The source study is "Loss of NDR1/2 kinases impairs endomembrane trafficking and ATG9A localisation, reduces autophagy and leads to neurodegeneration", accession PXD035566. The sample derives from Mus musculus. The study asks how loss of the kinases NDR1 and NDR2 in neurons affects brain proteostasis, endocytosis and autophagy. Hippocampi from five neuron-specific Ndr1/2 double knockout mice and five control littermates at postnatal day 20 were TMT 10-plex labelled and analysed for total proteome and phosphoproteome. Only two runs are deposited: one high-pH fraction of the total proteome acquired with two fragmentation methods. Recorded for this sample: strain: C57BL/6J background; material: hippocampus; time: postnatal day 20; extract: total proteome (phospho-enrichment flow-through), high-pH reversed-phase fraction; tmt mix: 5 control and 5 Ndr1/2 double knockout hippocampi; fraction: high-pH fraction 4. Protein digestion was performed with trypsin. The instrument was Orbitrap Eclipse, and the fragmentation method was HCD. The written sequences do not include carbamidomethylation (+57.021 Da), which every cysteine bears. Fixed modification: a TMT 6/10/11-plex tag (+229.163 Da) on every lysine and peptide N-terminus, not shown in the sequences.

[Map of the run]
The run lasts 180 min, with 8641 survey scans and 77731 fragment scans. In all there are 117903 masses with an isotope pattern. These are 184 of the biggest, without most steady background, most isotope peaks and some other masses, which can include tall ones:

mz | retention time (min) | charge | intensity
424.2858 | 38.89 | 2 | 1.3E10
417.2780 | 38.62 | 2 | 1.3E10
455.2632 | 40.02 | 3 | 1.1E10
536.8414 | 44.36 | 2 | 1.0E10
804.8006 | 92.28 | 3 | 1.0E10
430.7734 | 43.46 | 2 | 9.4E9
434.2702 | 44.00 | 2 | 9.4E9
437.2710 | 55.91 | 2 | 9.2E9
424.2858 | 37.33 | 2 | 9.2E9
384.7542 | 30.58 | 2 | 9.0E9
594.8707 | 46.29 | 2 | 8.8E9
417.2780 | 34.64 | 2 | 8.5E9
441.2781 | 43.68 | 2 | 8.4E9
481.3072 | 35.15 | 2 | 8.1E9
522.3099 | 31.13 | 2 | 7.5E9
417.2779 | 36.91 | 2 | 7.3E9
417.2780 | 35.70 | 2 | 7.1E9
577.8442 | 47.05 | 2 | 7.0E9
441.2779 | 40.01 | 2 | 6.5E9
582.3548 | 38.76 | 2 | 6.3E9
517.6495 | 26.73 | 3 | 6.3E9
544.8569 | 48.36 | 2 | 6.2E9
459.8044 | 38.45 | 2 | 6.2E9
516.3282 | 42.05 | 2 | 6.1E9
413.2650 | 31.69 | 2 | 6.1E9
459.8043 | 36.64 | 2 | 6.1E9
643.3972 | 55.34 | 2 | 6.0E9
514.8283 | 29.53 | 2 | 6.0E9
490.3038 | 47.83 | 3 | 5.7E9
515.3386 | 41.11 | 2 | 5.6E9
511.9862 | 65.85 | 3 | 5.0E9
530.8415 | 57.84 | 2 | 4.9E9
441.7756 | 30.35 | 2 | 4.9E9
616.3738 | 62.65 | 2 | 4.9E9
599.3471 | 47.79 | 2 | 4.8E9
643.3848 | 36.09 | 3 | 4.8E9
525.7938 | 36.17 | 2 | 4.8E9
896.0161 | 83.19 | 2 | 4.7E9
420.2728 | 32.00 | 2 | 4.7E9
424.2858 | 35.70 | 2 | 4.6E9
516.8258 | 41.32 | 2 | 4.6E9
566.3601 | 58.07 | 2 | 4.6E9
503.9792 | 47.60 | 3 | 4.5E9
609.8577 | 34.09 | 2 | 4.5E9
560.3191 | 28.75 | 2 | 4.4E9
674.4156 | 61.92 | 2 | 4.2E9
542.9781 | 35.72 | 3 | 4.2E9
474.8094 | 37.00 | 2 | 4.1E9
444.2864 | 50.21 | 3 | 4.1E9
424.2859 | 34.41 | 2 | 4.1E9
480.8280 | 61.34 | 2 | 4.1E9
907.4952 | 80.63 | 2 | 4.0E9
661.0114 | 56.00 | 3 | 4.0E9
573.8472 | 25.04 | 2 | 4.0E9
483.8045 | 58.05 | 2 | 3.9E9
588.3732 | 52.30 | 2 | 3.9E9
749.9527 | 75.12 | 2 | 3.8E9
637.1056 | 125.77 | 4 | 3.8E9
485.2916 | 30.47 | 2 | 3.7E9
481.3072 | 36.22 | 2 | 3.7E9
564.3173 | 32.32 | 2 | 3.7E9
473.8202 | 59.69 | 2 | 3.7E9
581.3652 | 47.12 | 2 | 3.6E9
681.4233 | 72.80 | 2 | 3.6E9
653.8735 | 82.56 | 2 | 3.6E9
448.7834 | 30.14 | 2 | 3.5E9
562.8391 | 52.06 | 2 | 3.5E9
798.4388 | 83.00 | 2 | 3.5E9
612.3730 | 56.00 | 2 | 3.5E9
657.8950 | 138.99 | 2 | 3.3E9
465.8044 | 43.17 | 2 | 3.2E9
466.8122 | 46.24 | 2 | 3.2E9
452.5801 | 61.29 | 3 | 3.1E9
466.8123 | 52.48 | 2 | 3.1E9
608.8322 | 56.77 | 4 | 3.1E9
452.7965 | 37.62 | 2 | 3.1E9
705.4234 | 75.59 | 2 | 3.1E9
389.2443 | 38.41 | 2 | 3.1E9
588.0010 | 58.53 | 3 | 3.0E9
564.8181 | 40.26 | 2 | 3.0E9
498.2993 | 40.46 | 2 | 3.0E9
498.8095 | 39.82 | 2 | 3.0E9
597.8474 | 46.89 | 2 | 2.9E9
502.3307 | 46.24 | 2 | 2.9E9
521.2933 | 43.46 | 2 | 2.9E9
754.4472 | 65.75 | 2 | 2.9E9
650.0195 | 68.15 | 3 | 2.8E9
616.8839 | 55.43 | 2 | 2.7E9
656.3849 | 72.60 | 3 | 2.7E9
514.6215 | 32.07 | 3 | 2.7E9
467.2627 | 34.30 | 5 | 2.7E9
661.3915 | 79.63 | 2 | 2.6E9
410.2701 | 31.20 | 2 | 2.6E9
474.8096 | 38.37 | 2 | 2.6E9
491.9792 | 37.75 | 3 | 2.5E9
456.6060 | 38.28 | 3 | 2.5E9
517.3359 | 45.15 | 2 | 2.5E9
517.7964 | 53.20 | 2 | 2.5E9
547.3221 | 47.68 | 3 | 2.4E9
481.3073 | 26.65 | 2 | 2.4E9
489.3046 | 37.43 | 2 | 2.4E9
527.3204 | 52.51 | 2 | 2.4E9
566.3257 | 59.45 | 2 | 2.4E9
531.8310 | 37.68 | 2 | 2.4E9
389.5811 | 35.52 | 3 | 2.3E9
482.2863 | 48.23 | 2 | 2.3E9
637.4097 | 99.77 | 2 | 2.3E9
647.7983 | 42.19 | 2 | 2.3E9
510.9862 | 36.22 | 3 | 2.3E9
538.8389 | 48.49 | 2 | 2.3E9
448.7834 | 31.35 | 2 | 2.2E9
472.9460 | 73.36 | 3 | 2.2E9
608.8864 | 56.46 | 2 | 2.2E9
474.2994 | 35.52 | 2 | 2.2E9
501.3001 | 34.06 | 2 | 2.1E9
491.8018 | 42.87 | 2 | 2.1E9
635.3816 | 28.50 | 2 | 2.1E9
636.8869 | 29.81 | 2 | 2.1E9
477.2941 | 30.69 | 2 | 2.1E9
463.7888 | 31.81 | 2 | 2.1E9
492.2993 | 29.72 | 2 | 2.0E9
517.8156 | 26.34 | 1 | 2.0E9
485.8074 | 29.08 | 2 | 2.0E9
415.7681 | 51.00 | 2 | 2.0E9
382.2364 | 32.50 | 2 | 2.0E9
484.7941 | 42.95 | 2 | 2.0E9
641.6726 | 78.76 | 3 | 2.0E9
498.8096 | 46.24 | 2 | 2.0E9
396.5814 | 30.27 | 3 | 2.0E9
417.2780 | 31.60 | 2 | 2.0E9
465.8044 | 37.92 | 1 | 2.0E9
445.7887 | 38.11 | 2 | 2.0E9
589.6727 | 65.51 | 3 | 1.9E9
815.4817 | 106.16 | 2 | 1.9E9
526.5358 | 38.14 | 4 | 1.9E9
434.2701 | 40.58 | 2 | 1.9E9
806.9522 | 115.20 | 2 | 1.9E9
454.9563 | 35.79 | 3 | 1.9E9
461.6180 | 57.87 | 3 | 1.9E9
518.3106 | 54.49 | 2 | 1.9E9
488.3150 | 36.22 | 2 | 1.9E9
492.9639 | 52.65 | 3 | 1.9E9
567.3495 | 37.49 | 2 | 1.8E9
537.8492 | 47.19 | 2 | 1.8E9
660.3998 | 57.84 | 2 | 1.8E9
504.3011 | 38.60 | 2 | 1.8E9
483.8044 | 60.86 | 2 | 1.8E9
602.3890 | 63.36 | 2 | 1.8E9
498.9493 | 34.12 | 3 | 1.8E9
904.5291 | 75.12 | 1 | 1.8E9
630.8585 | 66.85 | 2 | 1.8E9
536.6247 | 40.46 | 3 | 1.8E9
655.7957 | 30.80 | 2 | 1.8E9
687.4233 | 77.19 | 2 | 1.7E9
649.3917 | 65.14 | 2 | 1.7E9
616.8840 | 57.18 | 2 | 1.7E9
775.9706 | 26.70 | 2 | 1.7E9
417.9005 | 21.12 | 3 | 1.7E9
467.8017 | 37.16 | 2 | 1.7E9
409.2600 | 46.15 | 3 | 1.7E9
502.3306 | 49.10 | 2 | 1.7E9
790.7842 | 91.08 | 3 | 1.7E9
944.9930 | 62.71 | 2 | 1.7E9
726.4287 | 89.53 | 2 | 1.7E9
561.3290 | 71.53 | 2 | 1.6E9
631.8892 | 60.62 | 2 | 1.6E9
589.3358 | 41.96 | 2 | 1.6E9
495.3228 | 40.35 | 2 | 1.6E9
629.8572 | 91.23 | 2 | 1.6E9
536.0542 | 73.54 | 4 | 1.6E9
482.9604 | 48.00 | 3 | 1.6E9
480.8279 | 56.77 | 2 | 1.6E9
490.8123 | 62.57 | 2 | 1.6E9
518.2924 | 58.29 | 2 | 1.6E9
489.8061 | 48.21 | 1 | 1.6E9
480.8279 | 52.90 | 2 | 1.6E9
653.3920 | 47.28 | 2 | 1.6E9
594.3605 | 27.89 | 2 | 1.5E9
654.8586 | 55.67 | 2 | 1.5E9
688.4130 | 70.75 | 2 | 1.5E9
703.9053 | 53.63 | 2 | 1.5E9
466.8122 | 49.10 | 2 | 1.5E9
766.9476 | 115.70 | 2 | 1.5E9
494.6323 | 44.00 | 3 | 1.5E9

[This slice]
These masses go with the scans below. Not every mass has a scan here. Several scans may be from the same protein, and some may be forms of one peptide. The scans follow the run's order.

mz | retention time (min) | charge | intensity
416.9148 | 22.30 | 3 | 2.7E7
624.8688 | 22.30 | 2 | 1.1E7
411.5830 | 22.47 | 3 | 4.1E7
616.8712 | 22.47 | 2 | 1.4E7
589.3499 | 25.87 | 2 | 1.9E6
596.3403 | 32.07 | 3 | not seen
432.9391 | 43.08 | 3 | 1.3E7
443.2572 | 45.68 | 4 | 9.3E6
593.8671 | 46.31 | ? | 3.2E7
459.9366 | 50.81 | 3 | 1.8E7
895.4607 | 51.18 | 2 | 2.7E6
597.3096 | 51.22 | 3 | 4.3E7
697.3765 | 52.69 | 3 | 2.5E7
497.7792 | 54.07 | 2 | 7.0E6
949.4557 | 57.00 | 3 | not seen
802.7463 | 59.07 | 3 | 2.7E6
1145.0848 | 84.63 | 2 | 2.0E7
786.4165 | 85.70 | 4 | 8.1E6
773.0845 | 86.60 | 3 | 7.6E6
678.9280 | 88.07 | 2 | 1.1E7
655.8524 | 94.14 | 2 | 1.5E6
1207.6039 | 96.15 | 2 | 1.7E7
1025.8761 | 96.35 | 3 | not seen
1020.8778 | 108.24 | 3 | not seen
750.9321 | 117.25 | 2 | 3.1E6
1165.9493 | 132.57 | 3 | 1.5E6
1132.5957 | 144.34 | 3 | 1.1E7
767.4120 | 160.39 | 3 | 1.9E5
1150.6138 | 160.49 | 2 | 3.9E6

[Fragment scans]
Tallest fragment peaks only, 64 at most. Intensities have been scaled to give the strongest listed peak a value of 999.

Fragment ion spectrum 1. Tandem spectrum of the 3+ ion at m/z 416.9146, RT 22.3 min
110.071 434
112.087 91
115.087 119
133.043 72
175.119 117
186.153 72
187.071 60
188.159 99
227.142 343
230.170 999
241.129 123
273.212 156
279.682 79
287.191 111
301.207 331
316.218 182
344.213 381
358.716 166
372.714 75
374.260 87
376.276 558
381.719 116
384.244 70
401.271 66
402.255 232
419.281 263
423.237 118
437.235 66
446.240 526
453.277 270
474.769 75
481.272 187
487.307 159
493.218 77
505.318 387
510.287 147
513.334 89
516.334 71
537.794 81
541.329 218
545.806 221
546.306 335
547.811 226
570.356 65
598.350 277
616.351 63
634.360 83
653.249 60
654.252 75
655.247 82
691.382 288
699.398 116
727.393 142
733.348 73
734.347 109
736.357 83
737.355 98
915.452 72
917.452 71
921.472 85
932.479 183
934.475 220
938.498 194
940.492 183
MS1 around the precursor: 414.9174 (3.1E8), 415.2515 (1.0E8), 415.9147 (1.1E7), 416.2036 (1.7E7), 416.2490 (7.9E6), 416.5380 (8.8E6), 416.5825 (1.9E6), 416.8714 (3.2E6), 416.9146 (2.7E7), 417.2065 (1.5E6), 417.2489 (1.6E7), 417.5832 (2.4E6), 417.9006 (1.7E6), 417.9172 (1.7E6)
Best candidate: ATRGEEK 0.99
From: Microtubule-associated protein 1B (Map1b, P14873)
Interpreted peaks: [(112.09, "imm R-NH3"), (230.17, "tag ion"), (273.21, "a1"), (279.68, "b3^2"), (301.21, "b1"), (372.71, "b5^2"), (374.26, "a2"), (376.28, "y1"), (384.24, "b2-H2O"), (402.26, "b2"), (437.24, "b6^2"), (474.77, "y6^2"), (487.31, "y2-H2O"), (505.32, "y2"), (541.33, "b3-NH3"), (598.35, "b4-NH3"), (616.35, "y3-H2O"), (634.36, "y3"), (691.38, "y4"), (727.39, "b5-NH3")]

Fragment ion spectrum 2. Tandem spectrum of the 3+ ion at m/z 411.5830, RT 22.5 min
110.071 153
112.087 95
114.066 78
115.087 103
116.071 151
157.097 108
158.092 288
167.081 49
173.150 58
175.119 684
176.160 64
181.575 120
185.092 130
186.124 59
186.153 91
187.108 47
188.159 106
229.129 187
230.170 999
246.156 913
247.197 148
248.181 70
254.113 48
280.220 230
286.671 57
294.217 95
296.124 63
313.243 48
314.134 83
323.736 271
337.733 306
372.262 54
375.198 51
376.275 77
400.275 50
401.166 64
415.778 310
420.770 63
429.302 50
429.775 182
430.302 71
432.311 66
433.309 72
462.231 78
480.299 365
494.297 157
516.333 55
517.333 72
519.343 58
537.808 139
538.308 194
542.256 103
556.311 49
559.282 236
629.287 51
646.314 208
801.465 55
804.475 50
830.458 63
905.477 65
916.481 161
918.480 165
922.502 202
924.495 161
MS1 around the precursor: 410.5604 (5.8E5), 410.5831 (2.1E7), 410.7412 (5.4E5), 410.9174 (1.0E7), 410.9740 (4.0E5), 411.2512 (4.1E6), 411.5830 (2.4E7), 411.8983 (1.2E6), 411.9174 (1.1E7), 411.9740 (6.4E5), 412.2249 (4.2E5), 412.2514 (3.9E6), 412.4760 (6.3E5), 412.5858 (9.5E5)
Best candidate: KSPSEAR 0.99
From: Microtubule-associated protein 1B (Map1b, P14873)
Interpreted peaks: [(112.09, "imm R-NH3"), (158.09, "y1-NH3"), (175.12, "y1"), (229.13, "y2-NH3"), (230.17, "tag ion"), (246.16, "y2"), (294.22, "b1^2"), (296.12, "internal PSE-H2O"), (314.13, "internal PSE"), (337.73, "b2^2"), (375.20, "y3"), (401.17, "internal SPSE"), (420.77, "b4-H2O^2"), (429.78, "b4^2"), (462.23, "y4"), (494.30, "b5^2"), (542.26, "y5-NH3"), (559.28, "y5"), (629.29, "y6-NH3"), (646.31, "y6")]

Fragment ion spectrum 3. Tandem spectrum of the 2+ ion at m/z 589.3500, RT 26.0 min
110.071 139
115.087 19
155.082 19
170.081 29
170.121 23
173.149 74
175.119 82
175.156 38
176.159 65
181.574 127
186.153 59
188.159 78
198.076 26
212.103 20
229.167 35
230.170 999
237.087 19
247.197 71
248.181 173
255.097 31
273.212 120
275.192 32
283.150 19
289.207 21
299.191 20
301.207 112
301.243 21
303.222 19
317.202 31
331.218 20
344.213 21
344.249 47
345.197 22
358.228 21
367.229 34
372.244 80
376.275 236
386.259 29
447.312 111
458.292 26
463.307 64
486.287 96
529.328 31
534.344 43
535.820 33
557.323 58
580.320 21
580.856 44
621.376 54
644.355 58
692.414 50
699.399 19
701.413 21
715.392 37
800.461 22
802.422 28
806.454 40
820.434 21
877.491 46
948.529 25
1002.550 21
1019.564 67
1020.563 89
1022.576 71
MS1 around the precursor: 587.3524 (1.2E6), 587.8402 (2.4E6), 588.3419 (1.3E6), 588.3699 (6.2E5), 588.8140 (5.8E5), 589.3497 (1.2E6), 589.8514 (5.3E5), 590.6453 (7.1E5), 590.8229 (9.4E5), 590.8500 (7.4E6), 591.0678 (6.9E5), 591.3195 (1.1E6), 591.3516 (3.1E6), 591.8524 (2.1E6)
Best candidate: AANASASK 0.99
From: Microtubule-associated protein 1B (Map1b, P14873)
Interpreted peaks: [(230.17, "tag ion"), (273.21, "a1"), (301.21, "b1"), (344.25, "a2"), (372.24, "b2"), (376.28, "y1"), (458.29, "a3"), (463.31, "y2"), (486.29, "b3"), (529.33, "a4"), (534.34, "y3"), (557.32, "b4"), (621.38, "y4"), (644.36, "b5"), (692.41, "y5"), (715.39, "b6"), (802.42, "b7"), (806.45, "y6"), (877.49, "y7")]

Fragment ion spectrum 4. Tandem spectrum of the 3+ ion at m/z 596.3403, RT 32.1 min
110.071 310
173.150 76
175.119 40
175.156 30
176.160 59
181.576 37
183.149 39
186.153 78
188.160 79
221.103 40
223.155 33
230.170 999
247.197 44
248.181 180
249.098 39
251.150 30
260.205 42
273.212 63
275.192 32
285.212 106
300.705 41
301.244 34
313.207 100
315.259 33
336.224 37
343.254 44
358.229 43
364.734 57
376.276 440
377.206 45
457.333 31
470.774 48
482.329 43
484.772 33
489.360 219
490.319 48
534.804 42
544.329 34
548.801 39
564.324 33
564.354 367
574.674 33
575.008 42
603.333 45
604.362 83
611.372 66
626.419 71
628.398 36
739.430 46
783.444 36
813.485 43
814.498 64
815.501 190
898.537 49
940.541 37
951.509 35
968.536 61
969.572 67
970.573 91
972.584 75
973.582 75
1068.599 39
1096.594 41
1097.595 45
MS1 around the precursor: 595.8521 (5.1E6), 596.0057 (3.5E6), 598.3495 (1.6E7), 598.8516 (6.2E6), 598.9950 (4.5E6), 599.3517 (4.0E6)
Best candidate: LREQM[+15.9949]EQHLK at M+1 0.99
From: Medium-chain acyl-CoA ligase ACSF2, mitochondrial (Acsf2, Q8VCW8)
Interpreted peaks: [(110.07, "imm H"), (230.17, "tag ion"), (315.26, "a1"), (343.25, "b1"), (376.28, "y1"), (482.33, "b2-NH3"), (489.36, "y2"), (574.67, "precursor-CH4SO^3"), (575.01, "precursor-CH4SO^3 isotope"), (611.37, "b3-NH3"), (626.42, "y3"), (628.40, "b3"), (739.43, "b4-NH3"), (968.54, "b6-CH4SO"), (1096.59, "b7-CH4SO"), (1097.60, "b7-CH4SO isotope")]

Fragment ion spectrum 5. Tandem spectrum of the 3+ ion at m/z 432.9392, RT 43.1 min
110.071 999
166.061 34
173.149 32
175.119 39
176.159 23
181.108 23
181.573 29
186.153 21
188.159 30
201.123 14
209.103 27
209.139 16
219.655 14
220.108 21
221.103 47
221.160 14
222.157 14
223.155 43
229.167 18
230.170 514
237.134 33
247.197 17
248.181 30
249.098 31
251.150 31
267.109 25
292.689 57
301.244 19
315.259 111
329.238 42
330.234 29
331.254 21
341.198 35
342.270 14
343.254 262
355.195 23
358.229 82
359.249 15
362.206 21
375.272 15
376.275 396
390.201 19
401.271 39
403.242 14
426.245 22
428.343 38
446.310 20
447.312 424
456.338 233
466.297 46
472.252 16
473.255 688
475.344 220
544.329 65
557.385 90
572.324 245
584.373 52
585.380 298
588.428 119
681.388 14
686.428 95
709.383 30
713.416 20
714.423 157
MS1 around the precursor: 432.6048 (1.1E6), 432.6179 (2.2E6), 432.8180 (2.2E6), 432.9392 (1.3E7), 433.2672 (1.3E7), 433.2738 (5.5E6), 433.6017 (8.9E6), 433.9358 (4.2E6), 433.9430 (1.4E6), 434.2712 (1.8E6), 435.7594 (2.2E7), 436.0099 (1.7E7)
Best candidate: QDVHLVK 0.99
From: Ribosomal protein S6 kinase alpha-2 (Rps6ka2, Q9WUT3)
Interpreted peaks: [(110.07, "imm H"), (209.14, "internal VH-CO"), (223.16, "internal HL-CO"), (230.17, "tag ion"), (237.13, "internal VH"), (251.15, "internal HL"), (330.23, "a1"), (355.20, "b4^2"), (358.23, "b1"), (359.25, "y1-NH3"), (376.28, "y1"), (473.26, "b2"), (475.34, "y2"), (544.33, "a3"), (572.32, "b3"), (588.43, "y3"), (681.39, "a4"), (709.38, "b4")]
Further peaks fit a co-eluting peptide: LLEEHAK (3+, m/z 433.27): y2 447.31, b2 456.34, y3 584.37, b3 585.38, y4 713.42, b4 714.42

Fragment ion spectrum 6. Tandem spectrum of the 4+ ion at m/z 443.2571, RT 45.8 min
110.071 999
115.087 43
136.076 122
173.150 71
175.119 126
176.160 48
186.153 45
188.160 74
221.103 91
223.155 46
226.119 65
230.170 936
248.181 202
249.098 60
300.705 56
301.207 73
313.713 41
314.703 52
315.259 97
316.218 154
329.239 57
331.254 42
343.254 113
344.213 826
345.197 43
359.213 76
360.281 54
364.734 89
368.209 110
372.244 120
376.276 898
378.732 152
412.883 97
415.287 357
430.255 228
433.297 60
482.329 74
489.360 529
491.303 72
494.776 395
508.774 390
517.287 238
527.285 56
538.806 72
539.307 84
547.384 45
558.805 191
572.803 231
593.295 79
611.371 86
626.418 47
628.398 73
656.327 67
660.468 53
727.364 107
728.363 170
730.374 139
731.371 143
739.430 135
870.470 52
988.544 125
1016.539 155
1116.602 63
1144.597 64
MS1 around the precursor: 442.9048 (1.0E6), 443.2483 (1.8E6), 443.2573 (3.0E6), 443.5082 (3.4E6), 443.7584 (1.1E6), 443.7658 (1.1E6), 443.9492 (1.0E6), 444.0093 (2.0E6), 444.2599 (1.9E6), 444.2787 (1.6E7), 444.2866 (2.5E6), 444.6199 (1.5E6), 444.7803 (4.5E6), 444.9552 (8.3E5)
Best candidate: LREQMEQHLK 0.99
From: Medium-chain acyl-CoA ligase ACSF2, mitochondrial (Acsf2, Q8VCW8)
Interpreted peaks: [(110.07, "imm H"), (230.17, "tag ion"), (313.71, "y3^2"), (314.70, "b3^2"), (315.26, "a1"), (343.25, "b1"), (376.28, "y1"), (378.73, "b4^2"), (482.33, "b2-NH3"), (489.36, "y2"), (508.77, "b6^2"), (572.80, "b7^2"), (611.37, "b3-NH3"), (626.42, "y3"), (628.40, "b3"), (739.43, "b4-NH3"), (870.47, "b5-NH3"), (988.54, "a6"), (1016.54, "b6"), (1116.60, "a7"), (1144.60, "b7")]

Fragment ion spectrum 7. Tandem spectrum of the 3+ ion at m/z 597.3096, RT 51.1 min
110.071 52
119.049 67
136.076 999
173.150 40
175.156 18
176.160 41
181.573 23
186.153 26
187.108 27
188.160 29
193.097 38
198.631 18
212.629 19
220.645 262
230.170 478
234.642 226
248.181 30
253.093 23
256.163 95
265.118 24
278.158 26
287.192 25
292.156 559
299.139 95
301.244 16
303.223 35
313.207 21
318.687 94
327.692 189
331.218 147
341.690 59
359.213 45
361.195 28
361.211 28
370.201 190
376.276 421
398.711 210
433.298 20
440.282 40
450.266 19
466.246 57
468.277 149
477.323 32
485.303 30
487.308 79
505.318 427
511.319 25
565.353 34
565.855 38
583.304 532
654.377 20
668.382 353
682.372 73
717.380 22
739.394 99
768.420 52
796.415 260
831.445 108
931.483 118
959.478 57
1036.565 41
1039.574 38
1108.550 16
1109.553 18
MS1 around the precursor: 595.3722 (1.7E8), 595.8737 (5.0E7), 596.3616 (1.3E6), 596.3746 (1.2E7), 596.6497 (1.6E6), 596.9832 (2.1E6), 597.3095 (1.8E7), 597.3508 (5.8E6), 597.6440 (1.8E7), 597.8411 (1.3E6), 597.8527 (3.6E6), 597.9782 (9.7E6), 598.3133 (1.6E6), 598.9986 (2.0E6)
Best candidate: THDVGGYYYEK 0.99
From: Microtubule-associated protein 1B (Map1b, P14873)
Interpreted peaks: [(110.07, "imm H"), (136.08, "imm Y"), (230.17, "tag ion"), (234.64, "b2^2"), (253.09, "internal HD"), (292.16, "b3^2"), (303.22, "a1"), (331.22, "b1"), (341.69, "b4^2"), (361.20, "b5-H2O^2"), (370.20, "b5^2"), (376.28, "y1"), (398.71, "b6^2"), (440.28, "a2"), (450.27, "b2-H2O"), (468.28, "b2"), (487.31, "y2-H2O"), (505.32, "y2"), (583.30, "b3"), (654.38, "a4"), (668.38, "y3"), (682.37, "b4"), (739.39, "b5"), (768.42, "a6"), (796.42, "b6"), (831.45, "y4"), (931.48, "a7"), (959.48, "b7"), (1108.55, "y7"), (1109.55, "y7 isotope")]

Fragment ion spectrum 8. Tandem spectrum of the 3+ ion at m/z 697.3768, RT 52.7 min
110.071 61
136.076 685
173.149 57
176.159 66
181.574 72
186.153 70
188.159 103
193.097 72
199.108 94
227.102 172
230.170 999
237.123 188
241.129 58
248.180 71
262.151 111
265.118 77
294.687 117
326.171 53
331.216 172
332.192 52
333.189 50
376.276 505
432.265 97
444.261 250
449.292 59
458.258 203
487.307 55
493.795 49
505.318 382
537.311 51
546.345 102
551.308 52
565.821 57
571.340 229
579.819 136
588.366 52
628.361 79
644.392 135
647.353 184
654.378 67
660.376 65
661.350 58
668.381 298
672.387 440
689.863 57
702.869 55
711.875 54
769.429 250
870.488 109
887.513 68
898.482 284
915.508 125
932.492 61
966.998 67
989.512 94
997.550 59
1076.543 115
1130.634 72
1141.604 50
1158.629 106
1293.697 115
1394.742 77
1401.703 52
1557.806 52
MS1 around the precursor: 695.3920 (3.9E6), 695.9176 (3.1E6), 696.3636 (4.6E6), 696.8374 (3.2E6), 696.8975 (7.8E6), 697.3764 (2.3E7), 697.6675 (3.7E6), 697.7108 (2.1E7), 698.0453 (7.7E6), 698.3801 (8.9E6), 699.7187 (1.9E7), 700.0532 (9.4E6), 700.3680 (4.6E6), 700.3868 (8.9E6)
Best candidate: TTRTPEVSGYTYEK 0.99
From: Microtubule-associated protein 1B (Map1b, P14873)
Interpreted peaks: [(136.08, "imm Y"), (199.11, "internal TP"), (227.10, "internal PE"), (230.17, "tag ion"), (237.12, "internal YT-CO"), (265.12, "internal YT"), (294.69, "b3^2"), (326.17, "internal PEV"), (331.22, "b1"), (376.28, "y1"), (432.27, "b2"), (458.26, "b6^2"), (487.31, "y2-H2O"), (505.32, "y2"), (551.31, "b8^2"), (571.34, "b3-NH3"), (579.82, "b9^2"), (588.37, "b3"), (661.35, "b10^2"), (668.38, "y3"), (672.39, "b4-NH3"), (702.87, "b11-H2O^2"), (711.88, "b11^2"), (769.43, "y4"), (887.51, "a6"), (898.48, "b6-NH3"), (915.51, "b6"), (932.49, "y5"), (989.51, "y6"), (997.55, "b7-NH3"), (1076.54, "y7"), (1130.63, "a9"), (1141.60, "b9-NH3"), (1158.63, "b9"), (1401.70, "y10")]

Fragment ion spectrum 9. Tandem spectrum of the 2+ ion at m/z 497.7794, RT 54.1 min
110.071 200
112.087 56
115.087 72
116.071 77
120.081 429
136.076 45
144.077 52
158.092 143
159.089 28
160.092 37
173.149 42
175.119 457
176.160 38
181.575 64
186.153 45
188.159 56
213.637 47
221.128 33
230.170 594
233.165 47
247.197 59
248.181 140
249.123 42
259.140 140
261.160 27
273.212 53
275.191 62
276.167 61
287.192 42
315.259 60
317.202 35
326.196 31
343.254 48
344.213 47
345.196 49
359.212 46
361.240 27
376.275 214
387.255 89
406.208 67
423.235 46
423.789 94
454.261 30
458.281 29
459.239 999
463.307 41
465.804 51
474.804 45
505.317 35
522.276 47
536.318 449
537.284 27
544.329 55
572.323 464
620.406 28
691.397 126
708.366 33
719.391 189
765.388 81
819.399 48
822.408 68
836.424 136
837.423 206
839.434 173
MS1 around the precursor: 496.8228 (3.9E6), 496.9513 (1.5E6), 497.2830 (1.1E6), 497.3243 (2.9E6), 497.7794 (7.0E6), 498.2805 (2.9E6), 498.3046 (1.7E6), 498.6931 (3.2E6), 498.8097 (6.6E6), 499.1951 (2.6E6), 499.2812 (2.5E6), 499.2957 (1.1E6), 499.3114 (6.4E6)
Best candidate: GGDLFTR 0.99
From: Ribosomal protein S6 kinase alpha-2 (Rps6ka2, Q9WUT3) (or a close relative)
Interpreted peaks: [(112.09, "imm R-NH3"), (120.08, "imm F"), (158.09, "y1-NH3"), (175.12, "y1"), (221.13, "internal FT-CO"), (230.17, "tag ion"), (233.17, "internal LF-CO"), (249.12, "internal FT"), (259.14, "y2-NH3"), (261.16, "internal LF"), (276.17, "y2"), (287.19, "b1"), (344.21, "b2"), (406.21, "y3-NH3"), (423.24, "y3"), (459.24, "b3"), (536.32, "y4"), (544.33, "a4"), (572.32, "b4"), (691.40, "a5"), (708.37, "y6"), (719.39, "b5")]

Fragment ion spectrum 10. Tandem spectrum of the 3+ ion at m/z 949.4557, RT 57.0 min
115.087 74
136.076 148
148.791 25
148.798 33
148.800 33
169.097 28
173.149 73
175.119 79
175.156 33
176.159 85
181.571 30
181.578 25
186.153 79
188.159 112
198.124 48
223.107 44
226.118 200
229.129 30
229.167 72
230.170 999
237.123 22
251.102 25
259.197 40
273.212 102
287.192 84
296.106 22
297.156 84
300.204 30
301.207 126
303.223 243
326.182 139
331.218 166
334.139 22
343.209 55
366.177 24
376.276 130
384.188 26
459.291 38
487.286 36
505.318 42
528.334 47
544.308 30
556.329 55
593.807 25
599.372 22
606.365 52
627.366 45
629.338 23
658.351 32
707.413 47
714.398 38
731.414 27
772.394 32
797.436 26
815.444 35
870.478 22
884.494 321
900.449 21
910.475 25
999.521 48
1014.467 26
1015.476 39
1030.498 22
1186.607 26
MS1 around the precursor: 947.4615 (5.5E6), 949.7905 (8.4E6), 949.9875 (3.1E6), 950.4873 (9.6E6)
Best candidate: TPQASTYSYETSDRCYTTEK 0.99
From: Microtubule-associated protein 1B (Map1b, P14873)
Interpreted peaks: [(136.08, "imm Y"), (230.17, "tag ion"), (297.16, "internal PQA"), (303.22, "a1"), (331.22, "b1"), (376.28, "y1"), (384.19, "internal PQAS"), (505.32, "y2"), (528.33, "a3"), (556.33, "b3"), (593.81, "y7^2"), (599.37, "a4"), (606.37, "y3"), (627.37, "b4"), (707.41, "y4"), (714.40, "b5"), (797.44, "b6-H2O"), (815.44, "b6"), (870.48, "y5"), (1030.50, "y6"), (1186.61, "y7")]
Further peaks fit a co-eluting peptide: AWGNNQDGVVASQPAR (2+, m/z 949.99): y1 175.12, y3 343.21, b2 487.29, b3 544.31, y6 629.34, b4 658.35, b5 772.39, y9 884.49, b6 900.45, y10 999.52, b7 1015.48

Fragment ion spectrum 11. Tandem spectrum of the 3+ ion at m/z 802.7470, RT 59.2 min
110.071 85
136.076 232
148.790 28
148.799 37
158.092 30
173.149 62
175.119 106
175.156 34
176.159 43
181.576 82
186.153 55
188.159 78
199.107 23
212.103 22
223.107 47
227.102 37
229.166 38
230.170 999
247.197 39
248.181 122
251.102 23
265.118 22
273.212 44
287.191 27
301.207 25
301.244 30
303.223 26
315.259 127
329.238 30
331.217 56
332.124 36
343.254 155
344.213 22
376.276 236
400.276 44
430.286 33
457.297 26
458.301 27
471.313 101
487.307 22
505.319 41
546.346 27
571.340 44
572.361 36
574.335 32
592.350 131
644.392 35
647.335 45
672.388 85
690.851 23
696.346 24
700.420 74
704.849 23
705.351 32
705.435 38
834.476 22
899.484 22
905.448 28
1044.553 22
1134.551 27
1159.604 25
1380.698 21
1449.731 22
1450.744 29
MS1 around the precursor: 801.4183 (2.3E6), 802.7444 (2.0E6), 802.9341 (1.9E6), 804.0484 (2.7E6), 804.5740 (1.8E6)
Best candidate: TTRTPEEGGYSYEISEK at M+1 0.99
From: Microtubule-associated protein 1B (Map1b, P14873)
Interpreted peaks: [(136.08, "imm Y"), (230.17, "tag ion"), (303.22, "a1"), (331.22, "b1"), (344.21, "y4-H2O^2"), (376.28, "y1"), (487.31, "y2-H2O"), (505.32, "y2"), (571.34, "b3-NH3"), (574.34, "y3-H2O"), (592.35, "y3"), (672.39, "b4-NH3"), (704.85, "b11^2"), (705.35, "b11^2 isotope"), (705.44, "y4"), (834.48, "y5"), (1044.55, "b7")]

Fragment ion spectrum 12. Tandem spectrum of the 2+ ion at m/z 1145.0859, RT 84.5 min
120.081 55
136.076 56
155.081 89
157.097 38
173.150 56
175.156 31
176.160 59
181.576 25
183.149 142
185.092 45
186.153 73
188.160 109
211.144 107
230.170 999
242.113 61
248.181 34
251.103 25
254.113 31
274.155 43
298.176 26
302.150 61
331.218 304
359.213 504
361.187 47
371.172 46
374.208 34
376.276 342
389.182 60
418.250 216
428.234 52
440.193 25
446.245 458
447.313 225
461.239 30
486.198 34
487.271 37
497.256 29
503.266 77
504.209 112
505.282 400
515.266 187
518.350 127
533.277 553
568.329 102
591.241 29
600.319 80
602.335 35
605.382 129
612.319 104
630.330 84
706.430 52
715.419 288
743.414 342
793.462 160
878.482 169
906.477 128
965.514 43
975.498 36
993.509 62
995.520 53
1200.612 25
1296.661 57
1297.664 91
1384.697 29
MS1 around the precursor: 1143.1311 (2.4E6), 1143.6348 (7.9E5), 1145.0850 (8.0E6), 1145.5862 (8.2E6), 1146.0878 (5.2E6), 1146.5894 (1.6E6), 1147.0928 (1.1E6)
Best candidate: ESSPLYSPGFSDSTSAAK 0.99
From: Microtubule-associated protein 1B (Map1b, P14873)
Interpreted peaks: [(120.08, "imm F"), (136.08, "imm Y"), (155.08, "internal PG"), (157.10, "internal SP-CO"), (183.15, "internal PL-CO"), (185.09, "internal SP"), (211.14, "internal PL"), (230.17, "tag ion"), (242.11, "internal SPG"), (251.10, "internal YS"), (298.18, "internal SPL"), (302.15, "internal PGF"), (331.22, "a1"), (359.21, "b1"), (374.21, "internal PLY"), (376.28, "y1"), (389.18, "internal SPGF"), (418.25, "a2"), (428.23, "b2-H2O"), (446.25, "b2"), (447.31, "y2"), (461.24, "internal SPLY"), (504.21, "internal PGFSD"), (505.28, "a3"), (515.27, "b3-H2O"), (518.35, "y3"), (533.28, "b3"), (591.24, "internal PGFSDS"), (602.34, "a4"), (605.38, "y4"), (612.32, "b4-H2O"), (630.33, "b4"), (706.43, "y5"), (715.42, "a5"), (743.41, "b5"), (793.46, "y6"), (878.48, "a6"), (906.48, "b6"), (965.51, "a7"), (975.50, "b7-H2O"), (993.51, "b7"), (995.52, "y8"), (1296.66, "y11")]

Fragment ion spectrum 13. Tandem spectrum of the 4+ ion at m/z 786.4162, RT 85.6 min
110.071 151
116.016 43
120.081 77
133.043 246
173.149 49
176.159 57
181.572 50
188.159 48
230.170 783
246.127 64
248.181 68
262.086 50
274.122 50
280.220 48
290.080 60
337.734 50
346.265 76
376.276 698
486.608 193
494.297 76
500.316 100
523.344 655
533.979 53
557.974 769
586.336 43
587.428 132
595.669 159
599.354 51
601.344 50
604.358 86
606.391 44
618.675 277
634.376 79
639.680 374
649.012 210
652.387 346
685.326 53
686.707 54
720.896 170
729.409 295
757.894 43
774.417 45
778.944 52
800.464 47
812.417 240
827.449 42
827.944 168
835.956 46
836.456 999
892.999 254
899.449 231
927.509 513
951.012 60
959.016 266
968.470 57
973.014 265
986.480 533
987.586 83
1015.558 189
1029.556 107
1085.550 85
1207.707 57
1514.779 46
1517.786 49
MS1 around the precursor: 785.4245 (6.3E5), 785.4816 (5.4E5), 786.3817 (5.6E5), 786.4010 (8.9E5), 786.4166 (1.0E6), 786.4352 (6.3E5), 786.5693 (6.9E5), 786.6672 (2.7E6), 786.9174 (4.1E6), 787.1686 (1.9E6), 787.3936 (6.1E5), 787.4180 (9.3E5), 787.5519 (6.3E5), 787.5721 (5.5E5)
Best candidate: KSPSEARQDVDLCLVSSCEFK 0.99
From: Microtubule-associated protein 1B (Map1b, P14873)
Interpreted peaks: [(120.08, "imm F"), (133.04, "imm C(cam)"), (230.17, "tag ion"), (246.13, "internal LC-CO"), (262.09, "internal CE-CO"), (274.12, "internal LC"), (290.08, "internal CE"), (337.73, "b2^2"), (376.28, "y1"), (486.61, "b9^3"), (494.30, "b5^2"), (523.34, "y2"), (557.97, "b11^3"), (587.43, "b1"), (595.67, "b12^3"), (599.35, "b7-NH3^2"), (634.38, "y3-H2O"), (649.01, "b13^3"), (652.39, "y3"), (686.71, "b14^3"), (720.90, "b9-NH3^2"), (729.41, "b9^2"), (778.94, "b10^2"), (812.42, "y4"), (827.45, "b11-H2O^2"), (827.94, "b11-NH3^2"), (836.46, "b11^2"), (893.00, "b12^2"), (899.45, "y5"), (968.47, "y6-H2O"), (973.01, "b13^2"), (986.48, "y6"), (987.59, "b5"), (1029.56, "b14^2"), (1085.55, "y7")]

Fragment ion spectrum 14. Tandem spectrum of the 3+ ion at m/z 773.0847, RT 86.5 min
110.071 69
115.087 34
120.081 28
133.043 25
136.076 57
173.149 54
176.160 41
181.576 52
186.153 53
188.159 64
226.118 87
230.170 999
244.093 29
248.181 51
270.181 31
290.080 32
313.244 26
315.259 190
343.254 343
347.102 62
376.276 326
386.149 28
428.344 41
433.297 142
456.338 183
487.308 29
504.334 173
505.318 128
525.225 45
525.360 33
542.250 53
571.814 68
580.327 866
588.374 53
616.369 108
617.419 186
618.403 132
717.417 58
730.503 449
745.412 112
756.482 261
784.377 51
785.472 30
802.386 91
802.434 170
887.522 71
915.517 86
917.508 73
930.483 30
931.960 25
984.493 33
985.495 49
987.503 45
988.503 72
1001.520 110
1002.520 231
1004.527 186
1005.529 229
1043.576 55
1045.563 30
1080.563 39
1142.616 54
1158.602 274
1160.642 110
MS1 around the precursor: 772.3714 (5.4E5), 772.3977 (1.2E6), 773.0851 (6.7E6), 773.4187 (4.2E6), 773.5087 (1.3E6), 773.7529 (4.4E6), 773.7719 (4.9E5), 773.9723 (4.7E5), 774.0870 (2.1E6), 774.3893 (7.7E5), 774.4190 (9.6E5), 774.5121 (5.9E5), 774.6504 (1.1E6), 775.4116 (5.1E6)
Best candidate: LLCEGLQDPQCRLEK 0.99
From: Ribonuclease inhibitor (Rnh1, Q91VI7)
Interpreted peaks: [(133.04, "imm C(cam)"), (226.12, "internal PQ"), (230.17, "tag ion"), (244.09, "internal QD"), (290.08, "internal CE"), (315.26, "a1"), (343.25, "b1"), (347.10, "internal CEG"), (376.28, "y1"), (386.15, "internal PQC"), (428.34, "a2"), (456.34, "b2"), (487.31, "y2-H2O"), (505.32, "y2"), (542.25, "internal PQCR"), (571.81, "y7-NH3^2"), (580.33, "y7^2"), (588.37, "a3"), (616.37, "b3"), (618.40, "y3"), (717.42, "a4"), (745.41, "b4"), (784.38, "internal PQCRLE"), (802.43, "b5"), (887.52, "a6"), (915.52, "b6"), (917.51, "y5-NH3"), (1043.58, "b7"), (1045.56, "y6-NH3"), (1142.62, "y7-NH3"), (1158.60, "b8")]

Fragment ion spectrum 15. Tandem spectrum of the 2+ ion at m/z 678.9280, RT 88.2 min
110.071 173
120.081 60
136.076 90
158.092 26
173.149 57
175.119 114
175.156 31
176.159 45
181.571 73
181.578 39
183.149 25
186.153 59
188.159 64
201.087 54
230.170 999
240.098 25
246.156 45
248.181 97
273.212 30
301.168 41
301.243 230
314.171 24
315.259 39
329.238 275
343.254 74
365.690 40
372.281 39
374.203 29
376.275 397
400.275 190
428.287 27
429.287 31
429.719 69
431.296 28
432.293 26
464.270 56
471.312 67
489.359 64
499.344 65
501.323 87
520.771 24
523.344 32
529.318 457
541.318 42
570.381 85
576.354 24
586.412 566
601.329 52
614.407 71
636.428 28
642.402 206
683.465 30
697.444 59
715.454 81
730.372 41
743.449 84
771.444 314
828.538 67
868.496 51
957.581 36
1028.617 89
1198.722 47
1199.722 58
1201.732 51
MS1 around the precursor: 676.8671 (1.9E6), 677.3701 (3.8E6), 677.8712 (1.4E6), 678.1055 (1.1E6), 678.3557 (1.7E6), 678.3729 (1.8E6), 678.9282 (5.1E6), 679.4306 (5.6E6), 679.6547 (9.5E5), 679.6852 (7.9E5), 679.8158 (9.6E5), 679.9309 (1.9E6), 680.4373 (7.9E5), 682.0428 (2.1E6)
Best candidate: VAELEPLK 0.99
From: Calcium-binding and coiled-coil domain-containing protein 1 (Calcoco1, Q8CGU1)
Interpreted peaks: [(201.09, "internal AE"), (230.17, "tag ion"), (301.24, "a1"), (314.17, "internal AEL"), (329.24, "b1"), (372.28, "a2"), (376.28, "y1"), (400.28, "b2"), (489.36, "y2"), (501.32, "a3"), (529.32, "b3"), (586.41, "y3"), (614.41, "a4"), (642.40, "b4"), (697.44, "y4-H2O"), (715.45, "y4"), (743.45, "a5"), (771.44, "b5"), (828.54, "y5"), (868.50, "b6"), (957.58, "y6"), (1028.62, "y7")]

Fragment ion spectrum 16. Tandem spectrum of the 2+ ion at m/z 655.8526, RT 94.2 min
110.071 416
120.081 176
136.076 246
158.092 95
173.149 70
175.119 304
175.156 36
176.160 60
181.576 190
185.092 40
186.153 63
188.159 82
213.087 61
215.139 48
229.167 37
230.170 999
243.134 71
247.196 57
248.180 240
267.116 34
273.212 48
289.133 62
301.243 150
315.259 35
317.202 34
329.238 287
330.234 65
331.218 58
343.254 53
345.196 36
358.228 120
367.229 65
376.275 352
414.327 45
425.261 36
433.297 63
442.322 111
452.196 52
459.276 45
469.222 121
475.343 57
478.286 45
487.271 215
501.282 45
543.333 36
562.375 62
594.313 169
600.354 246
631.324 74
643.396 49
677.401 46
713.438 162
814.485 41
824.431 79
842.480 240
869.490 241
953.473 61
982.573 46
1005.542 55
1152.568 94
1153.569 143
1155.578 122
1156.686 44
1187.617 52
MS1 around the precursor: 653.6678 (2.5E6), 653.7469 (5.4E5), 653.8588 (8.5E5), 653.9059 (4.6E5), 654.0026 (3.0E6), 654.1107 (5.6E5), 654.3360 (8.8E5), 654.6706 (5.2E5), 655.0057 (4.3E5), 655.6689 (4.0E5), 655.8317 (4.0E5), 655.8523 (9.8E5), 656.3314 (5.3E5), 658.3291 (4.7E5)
Best candidate: QELLEYMR 0.99
From: Calcium-binding and coiled-coil domain-containing protein 1 (Calcoco1, Q8CGU1)
Interpreted peaks: [(136.08, "imm Y"), (158.09, "y1-NH3"), (175.12, "y1"), (230.17, "tag ion"), (289.13, "y2-NH3"), (330.23, "a1"), (358.23, "b1"), (452.20, "y3-NH3"), (459.28, "a2"), (469.22, "y3"), (487.27, "b2"), (600.35, "b3"), (713.44, "b4"), (814.49, "a5"), (824.43, "y6"), (842.48, "b5"), (953.47, "y7"), (1005.54, "b6")]

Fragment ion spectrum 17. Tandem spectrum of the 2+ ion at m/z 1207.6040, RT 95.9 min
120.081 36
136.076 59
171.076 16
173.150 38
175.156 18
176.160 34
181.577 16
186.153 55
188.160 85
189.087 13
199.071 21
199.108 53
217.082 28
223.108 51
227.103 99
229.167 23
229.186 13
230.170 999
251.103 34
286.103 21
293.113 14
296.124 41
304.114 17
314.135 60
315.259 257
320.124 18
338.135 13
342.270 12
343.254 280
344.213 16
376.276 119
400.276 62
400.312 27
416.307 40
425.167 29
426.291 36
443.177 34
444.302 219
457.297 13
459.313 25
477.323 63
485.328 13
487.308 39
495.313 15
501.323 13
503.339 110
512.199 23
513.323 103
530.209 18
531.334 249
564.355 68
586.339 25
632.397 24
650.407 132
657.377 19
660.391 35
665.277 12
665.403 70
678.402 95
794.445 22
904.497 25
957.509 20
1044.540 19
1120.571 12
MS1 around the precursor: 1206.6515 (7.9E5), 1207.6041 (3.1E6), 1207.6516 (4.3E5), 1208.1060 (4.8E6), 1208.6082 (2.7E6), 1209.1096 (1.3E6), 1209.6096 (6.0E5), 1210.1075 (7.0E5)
Best candidate: ITSFPESESYSYETSTK 0.99
From: Microtubule-associated protein 1B (Map1b, P14873)
Interpreted peaks: [(120.08, "imm F"), (136.08, "imm Y"), (171.08, "internal TS-H2O"), (189.09, "internal TS"), (199.07, "internal ES-H2O"), (199.11, "internal PE-CO"), (217.08, "internal ES"), (223.11, "internal SY-CO"), (227.10, "internal PE"), (230.17, "tag ion"), (251.10, "internal SY"), (286.10, "internal SES-H2O"), (293.11, "internal YE"), (296.12, "internal PES-H2O"), (304.11, "internal SES"), (314.14, "internal PES"), (315.26, "a1"), (320.12, "internal SYS-H2O"), (338.14, "internal SYS"), (343.25, "b1"), (376.28, "y1"), (416.31, "a2"), (426.29, "b2-H2O"), (443.18, "internal PESE"), (444.30, "b2"), (459.31, "y2-H2O"), (477.32, "y2"), (503.34, "a3"), (513.32, "b3-H2O"), (530.21, "internal PESES"), (531.33, "b3"), (564.36, "y3"), (650.41, "a4"), (660.39, "b4-H2O"), (665.40, "y4"), (678.40, "b4"), (794.45, "y5"), (904.50, "b6"), (957.51, "y6"), (1044.54, "y7"), (1120.57, "b8")]

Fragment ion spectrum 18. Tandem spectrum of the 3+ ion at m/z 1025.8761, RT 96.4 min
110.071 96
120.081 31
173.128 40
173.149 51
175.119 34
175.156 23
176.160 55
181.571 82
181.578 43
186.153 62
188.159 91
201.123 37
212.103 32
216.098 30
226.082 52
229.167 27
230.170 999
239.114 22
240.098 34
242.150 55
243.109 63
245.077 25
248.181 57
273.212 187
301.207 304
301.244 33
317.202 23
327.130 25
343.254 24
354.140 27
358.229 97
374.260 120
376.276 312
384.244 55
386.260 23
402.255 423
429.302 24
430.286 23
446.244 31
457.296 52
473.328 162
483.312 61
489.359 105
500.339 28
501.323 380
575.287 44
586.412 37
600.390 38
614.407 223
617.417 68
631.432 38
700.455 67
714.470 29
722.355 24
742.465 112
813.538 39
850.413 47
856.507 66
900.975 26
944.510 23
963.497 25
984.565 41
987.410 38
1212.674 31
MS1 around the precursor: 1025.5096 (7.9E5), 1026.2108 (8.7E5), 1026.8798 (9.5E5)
Best candidate: ATVLQNQLDESQQERNDLM[+15.9949]QLK 0.99
From: Calcium-binding and coiled-coil domain-containing protein 1 (Calcoco1, Q8CGU1)
Interpreted peaks: [(173.13, "internal TV-CO"), (201.12, "internal TV"), (216.10, "internal SQ"), (230.17, "tag ion"), (242.15, "internal LQ"), (243.11, "internal QN"), (245.08, "internal DE"), (273.21, "a1"), (301.21, "b1"), (374.26, "a2"), (376.28, "y1"), (384.24, "b2-H2O"), (402.26, "b2"), (473.33, "a3"), (483.31, "b3-H2O"), (489.36, "y2"), (501.32, "b3"), (586.41, "a4"), (600.39, "y3-NH3"), (614.41, "b4"), (617.42, "y3"), (700.46, "y4-CH4SO"), (714.47, "a5"), (742.47, "b5"), (813.54, "y5-CH4SO"), (856.51, "b6"), (984.57, "b7"), (1212.67, "b9")]

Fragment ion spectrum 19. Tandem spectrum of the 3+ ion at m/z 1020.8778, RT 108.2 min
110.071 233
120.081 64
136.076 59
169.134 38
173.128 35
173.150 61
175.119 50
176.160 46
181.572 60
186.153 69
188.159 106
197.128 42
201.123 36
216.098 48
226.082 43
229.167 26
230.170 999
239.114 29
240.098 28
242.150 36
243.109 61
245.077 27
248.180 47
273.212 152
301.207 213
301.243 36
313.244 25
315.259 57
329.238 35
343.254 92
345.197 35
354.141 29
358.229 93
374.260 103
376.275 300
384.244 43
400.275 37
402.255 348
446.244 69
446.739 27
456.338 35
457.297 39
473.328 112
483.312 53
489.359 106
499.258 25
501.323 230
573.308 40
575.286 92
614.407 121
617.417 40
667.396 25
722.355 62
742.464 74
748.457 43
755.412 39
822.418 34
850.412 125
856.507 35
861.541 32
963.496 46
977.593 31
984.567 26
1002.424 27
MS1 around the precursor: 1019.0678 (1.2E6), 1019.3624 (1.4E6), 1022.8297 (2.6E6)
Best candidate: ATVLQNQLDESQQERNDLMQLK at M+1 0.99
From: Calcium-binding and coiled-coil domain-containing protein 1 (Calcoco1, Q8CGU1)
Interpreted peaks: [(230.17, "tag ion"), (273.21, "a1"), (301.21, "b1"), (374.26, "a2"), (376.28, "y1"), (384.24, "b2-H2O"), (402.26, "b2"), (473.33, "a3"), (483.31, "b3-H2O"), (489.36, "y2"), (499.26, "internal RNDL"), (501.32, "b3"), (614.41, "b4"), (617.42, "y3"), (742.46, "b5"), (748.46, "y4"), (856.51, "b6"), (861.54, "y5"), (984.57, "b7")]

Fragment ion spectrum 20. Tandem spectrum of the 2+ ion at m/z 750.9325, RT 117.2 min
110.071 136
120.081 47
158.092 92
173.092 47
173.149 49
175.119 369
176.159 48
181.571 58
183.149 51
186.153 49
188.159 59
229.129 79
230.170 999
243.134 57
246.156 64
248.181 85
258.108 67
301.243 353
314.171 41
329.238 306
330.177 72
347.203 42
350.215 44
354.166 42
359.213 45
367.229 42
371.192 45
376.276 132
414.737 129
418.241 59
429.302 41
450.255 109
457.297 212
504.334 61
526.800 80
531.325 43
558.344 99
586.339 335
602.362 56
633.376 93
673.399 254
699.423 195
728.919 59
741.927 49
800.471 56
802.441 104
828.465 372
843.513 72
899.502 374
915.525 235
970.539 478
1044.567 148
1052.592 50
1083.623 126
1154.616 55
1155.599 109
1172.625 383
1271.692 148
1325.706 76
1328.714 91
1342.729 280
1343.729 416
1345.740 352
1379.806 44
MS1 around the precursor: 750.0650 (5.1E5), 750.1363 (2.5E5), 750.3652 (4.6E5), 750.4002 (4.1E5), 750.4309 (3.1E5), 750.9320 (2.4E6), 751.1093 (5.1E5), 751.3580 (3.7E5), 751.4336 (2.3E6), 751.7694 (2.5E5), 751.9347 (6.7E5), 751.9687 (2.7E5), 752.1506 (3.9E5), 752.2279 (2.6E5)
Best candidate: VQELEAALATAR 0.99
From: Calcium-binding and coiled-coil domain-containing protein 1 (Calcoco1, Q8CGU1)
Interpreted peaks: [(158.09, "y1-NH3"), (173.09, "internal AT"), (175.12, "y1"), (229.13, "y2-NH3"), (230.17, "tag ion"), (243.13, "internal EL"), (246.16, "y2"), (258.11, "internal QE"), (301.24, "a1"), (314.17, "internal LEA"), (329.24, "b1"), (330.18, "y3-NH3"), (347.20, "y3"), (371.19, "internal QEL"), (418.24, "y4"), (429.30, "a2"), (457.30, "b2"), (531.33, "y5"), (558.34, "a3"), (586.34, "b3"), (602.36, "y6"), (673.40, "y7"), (699.42, "b4"), (741.93, "precursor-H2O^2"), (800.47, "a5"), (802.44, "y8"), (828.47, "b5"), (899.50, "b6"), (915.53, "y9"), (970.54, "b7"), (1044.57, "y10"), (1083.62, "b8"), (1154.62, "y11-H2O"), (1155.60, "y11-NH3"), (1172.63, "y11")]

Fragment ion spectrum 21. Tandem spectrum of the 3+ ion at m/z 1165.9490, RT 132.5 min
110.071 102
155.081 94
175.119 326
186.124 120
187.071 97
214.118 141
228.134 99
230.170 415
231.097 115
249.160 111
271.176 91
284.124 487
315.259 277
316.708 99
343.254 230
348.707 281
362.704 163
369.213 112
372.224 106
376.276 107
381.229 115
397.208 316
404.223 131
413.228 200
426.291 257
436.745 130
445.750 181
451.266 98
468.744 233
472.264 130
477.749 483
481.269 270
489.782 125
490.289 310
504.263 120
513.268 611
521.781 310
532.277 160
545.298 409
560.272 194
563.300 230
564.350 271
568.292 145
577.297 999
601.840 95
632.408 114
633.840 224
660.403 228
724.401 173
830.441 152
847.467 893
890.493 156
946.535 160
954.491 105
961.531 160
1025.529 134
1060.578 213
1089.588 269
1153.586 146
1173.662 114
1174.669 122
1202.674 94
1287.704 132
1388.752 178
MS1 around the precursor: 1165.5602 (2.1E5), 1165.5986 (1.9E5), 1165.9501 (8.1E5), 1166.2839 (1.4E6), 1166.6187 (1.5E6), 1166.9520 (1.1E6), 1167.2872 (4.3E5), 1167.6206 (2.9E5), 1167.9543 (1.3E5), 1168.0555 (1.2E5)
Best candidate: IM[+15.9949]PHTEAQIVNVETGELTNLNVPGELYIR 0.99
From: Medium-chain acyl-CoA ligase ACSF2, mitochondrial (Acsf2, Q8VCW8)
Interpreted peaks: [(110.07, "imm H"), (155.08, "internal PG"), (175.12, "y1"), (186.12, "internal VN-CO"), (187.07, "internal GE"), (214.12, "internal VN"), (228.13, "internal NL"), (230.17, "tag ion"), (231.10, "internal TE"), (271.18, "y2-NH3"), (284.12, "internal PGE"), (315.26, "a1"), (343.25, "b1"), (362.70, "b4^2"), (397.21, "internal PGEL"), (404.22, "b5-H2O^2"), (413.23, "b5^2"), (426.29, "b2-CH4SO"), (451.27, "y3"), (468.74, "b6-H2O^2"), (477.75, "b6^2"), (490.29, "b2"), (504.26, "b7-H2O^2"), (513.27, "b7^2"), (560.27, "internal PGELY"), (564.35, "y4"), (568.29, "b8-H2O^2"), (577.30, "b8^2"), (633.84, "b9^2"), (660.40, "b4-CH4SO"), (724.40, "b4"), (830.44, "y7-NH3"), (847.47, "y7"), (890.49, "b6-CH4SO"), (946.54, "y8"), (954.49, "b6"), (961.53, "b7-CH4SO"), (1025.53, "b7"), (1060.58, "y9"), (1089.59, "b8-CH4SO"), (1153.59, "b8"), (1173.66, "y10"), (1174.67, "y10 isotope"), (1202.67, "b9-CH4SO"), (1287.70, "y11"), (1388.75, "y12")]

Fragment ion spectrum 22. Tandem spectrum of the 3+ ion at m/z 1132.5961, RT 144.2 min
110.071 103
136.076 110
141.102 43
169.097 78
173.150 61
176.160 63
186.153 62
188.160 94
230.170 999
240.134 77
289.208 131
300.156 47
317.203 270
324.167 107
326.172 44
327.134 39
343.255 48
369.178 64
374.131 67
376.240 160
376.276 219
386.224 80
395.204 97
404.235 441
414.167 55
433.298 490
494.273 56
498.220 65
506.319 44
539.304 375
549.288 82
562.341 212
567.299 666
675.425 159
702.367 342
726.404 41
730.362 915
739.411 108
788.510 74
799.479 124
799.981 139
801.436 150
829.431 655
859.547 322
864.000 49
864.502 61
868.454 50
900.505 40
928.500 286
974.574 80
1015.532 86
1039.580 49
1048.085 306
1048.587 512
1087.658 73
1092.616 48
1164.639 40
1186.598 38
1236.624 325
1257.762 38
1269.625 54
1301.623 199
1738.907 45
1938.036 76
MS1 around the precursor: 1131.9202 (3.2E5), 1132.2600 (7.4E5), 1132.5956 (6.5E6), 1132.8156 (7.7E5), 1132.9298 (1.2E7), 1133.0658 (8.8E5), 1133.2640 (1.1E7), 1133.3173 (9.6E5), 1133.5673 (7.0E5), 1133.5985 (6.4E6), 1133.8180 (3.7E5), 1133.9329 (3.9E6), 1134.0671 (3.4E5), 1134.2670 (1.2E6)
Best candidate: SSYYVVSGNDPAAEEPSRAVLDALLEGK 0.99
From: Microtubule-associated protein 1B (Map1b, P14873)
Interpreted peaks: [(136.08, "imm Y"), (141.10, "internal PA-CO"), (169.10, "internal PA"), (230.17, "tag ion"), (240.13, "internal PAA"), (289.21, "a1"), (300.16, "internal LDA"), (317.20, "b1"), (327.13, "internal YY"), (369.18, "internal PAAE"), (374.13, "internal SGND"), (376.24, "a2"), (376.28, "y1"), (386.22, "b2-H2O"), (404.24, "b2"), (414.17, "internal SYY"), (433.30, "y2"), (498.22, "internal PAAEE"), (539.30, "a3"), (549.29, "b3-H2O"), (562.34, "y3"), (567.30, "b3"), (675.43, "y4"), (702.37, "a4"), (730.36, "b4"), (788.51, "y5"), (799.48, "y13^2"), (799.98, "y13^2 isotope"), (801.44, "a5"), (829.43, "b5"), (859.55, "y6"), (864.00, "y14^2"), (864.50, "y14^2 isotope"), (900.51, "a6"), (928.50, "b6"), (974.57, "y7"), (1015.53, "b7"), (1039.58, "y18-NH3^2"), (1048.09, "y18^2"), (1048.59, "y18^2 isotope"), (1087.66, "y8"), (1186.60, "b9"), (1257.76, "y10"), (1301.62, "b10")]

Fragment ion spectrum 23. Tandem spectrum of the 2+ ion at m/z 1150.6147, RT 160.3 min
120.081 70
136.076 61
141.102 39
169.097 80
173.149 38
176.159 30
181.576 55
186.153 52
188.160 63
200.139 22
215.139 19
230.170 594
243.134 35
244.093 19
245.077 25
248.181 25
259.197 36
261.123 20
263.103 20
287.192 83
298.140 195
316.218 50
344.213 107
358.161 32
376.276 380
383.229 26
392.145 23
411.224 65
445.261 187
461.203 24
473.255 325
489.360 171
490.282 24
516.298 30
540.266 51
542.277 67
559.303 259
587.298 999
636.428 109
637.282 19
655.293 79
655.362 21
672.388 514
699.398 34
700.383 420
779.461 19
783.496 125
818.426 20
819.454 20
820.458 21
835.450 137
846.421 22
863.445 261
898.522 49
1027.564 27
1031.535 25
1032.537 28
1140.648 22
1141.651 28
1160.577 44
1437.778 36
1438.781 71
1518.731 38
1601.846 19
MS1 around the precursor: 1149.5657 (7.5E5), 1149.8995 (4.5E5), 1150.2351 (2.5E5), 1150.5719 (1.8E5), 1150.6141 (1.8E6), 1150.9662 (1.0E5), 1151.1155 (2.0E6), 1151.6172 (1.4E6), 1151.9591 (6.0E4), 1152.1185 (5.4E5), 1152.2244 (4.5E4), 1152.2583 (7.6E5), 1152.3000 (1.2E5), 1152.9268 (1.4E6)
Best candidate: GGENIYPAELEDFFLK 0.99
From: Medium-chain acyl-CoA ligase ACSF2, mitochondrial (Acsf2, Q8VCW8)
Interpreted peaks: [(120.08, "imm F"), (136.08, "imm Y"), (141.10, "internal PA-CO"), (169.10, "internal PA"), (215.14, "internal EL-CO"), (230.17, "tag ion"), (243.13, "internal EL"), (244.09, "internal EN"), (245.08, "internal ED"), (259.20, "a1"), (261.12, "internal YP"), (263.10, "internal DF"), (287.19, "b1"), (298.14, "internal PAE"), (316.22, "a2"), (344.21, "b2"), (358.16, "internal LED"), (376.28, "y1"), (392.15, "internal EDF"), (411.22, "internal PAEL"), (445.26, "a3"), (461.20, "internal YPAE"), (473.26, "b3"), (489.36, "y2"), (540.27, "internal PAELE"), (559.30, "a4"), (587.30, "b4"), (636.43, "y3"), (655.29, "internal PAELED"), (672.39, "a5"), (700.38, "b5"), (783.50, "y4"), (835.45, "a6"), (846.42, "b6-NH3"), (863.45, "b6"), (898.52, "y5"), (1027.56, "y6"), (1031.54, "b8"), (1032.54, "b8 isotope"), (1140.65, "y7"), (1141.65, "y7 isotope"), (1160.58, "b9"), (1437.78, "y10")]

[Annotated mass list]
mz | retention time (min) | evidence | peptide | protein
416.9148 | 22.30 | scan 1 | ATRGEEK | Map1b
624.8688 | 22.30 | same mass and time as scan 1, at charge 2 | ATRGEEK | Map1b
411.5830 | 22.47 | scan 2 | KSPSEAR | Map1b
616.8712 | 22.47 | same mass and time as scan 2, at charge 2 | KSPSEAR | Map1b
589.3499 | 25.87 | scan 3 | AANASASK | Map1b
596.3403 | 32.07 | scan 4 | LREQM[+15.9949]EQHLK at M+1 | Acsf2
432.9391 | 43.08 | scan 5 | QDVHLVK | Rps6ka2
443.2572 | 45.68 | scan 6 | LREQMEQHLK | Acsf2
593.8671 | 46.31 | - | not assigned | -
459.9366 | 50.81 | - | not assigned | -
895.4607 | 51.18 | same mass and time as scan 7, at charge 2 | THDVGGYYYEK | Map1b
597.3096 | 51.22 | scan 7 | THDVGGYYYEK | Map1b
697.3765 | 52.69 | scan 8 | TTRTPEVSGYTYEK | Map1b
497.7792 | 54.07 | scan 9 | GGDLFTR | Rps6ka2 (or a close relative)
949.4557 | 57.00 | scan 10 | TPQASTYSYETSDRCYTTEK | Map1b
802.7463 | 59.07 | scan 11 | TTRTPEEGGYSYEISEK at M+1 | Map1b
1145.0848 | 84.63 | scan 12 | ESSPLYSPGFSDSTSAAK | Map1b
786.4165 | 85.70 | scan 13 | KSPSEARQDVDLCLVSSCEFK | Map1b
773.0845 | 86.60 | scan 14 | LLCEGLQDPQCRLEK | Rnh1
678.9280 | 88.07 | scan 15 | VAELEPLK | Calcoco1
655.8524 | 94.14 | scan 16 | QELLEYMR | Calcoco1
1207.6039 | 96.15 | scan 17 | ITSFPESESYSYETSTK | Map1b
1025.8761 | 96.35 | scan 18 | ATVLQNQLDESQQERNDLM[+15.9949]QLK | Calcoco1
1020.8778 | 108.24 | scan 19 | ATVLQNQLDESQQERNDLMQLK at M+1 | Calcoco1
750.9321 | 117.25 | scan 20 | VQELEAALATAR | Calcoco1
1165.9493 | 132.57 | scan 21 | IM[+15.9949]PHTEAQIVNVETGELTNLNVPGELYIR | Acsf2
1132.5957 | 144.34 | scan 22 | SSYYVVSGNDPAAEEPSRAVLDALLEGK | Map1b
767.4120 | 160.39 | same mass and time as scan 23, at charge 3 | GGENIYPAELEDFFLK | Acsf2
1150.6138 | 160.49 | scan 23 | GGENIYPAELEDFFLK | Acsf2

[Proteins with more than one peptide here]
- Scans 1, 2, 3, 7, 8, 10, 11, 12, 13, 17 and 22: 11 peptides of Microtubule-associated protein 1B (Map1b, P14873). These scans cover residues 1787-1804, 1894-1904, 1942-1972, 2010-2026, 2047-2087, 2306-2312, 2319-2326 and 2378-2405 of its 2464 residues.
- Scans 4, 6, 21 and 23: 3 peptides of Medium-chain acyl-CoA ligase ACSF2, mitochondrial (Acsf2, Q8VCW8). These scans cover residues 436-464, 516-531 and 605-614 of its 615 residues.
- Scans 5 and 9: 2 peptides of Ribosomal protein S6 kinase alpha-2 (Rps6ka2, Q9WUT3). These scans cover residues 143-149 and 686-692 of its 733 residues. 1 of the peptides could also come from a close relative.
- Scans 15, 16, 18, 19 and 20: 4 peptides of Calcium-binding and coiled-coil domain-containing protein 1 (Calcoco1, Q8CGU1). These scans cover residues 146-167, 181-192, 335-342 and 494-501 of its 691 residues.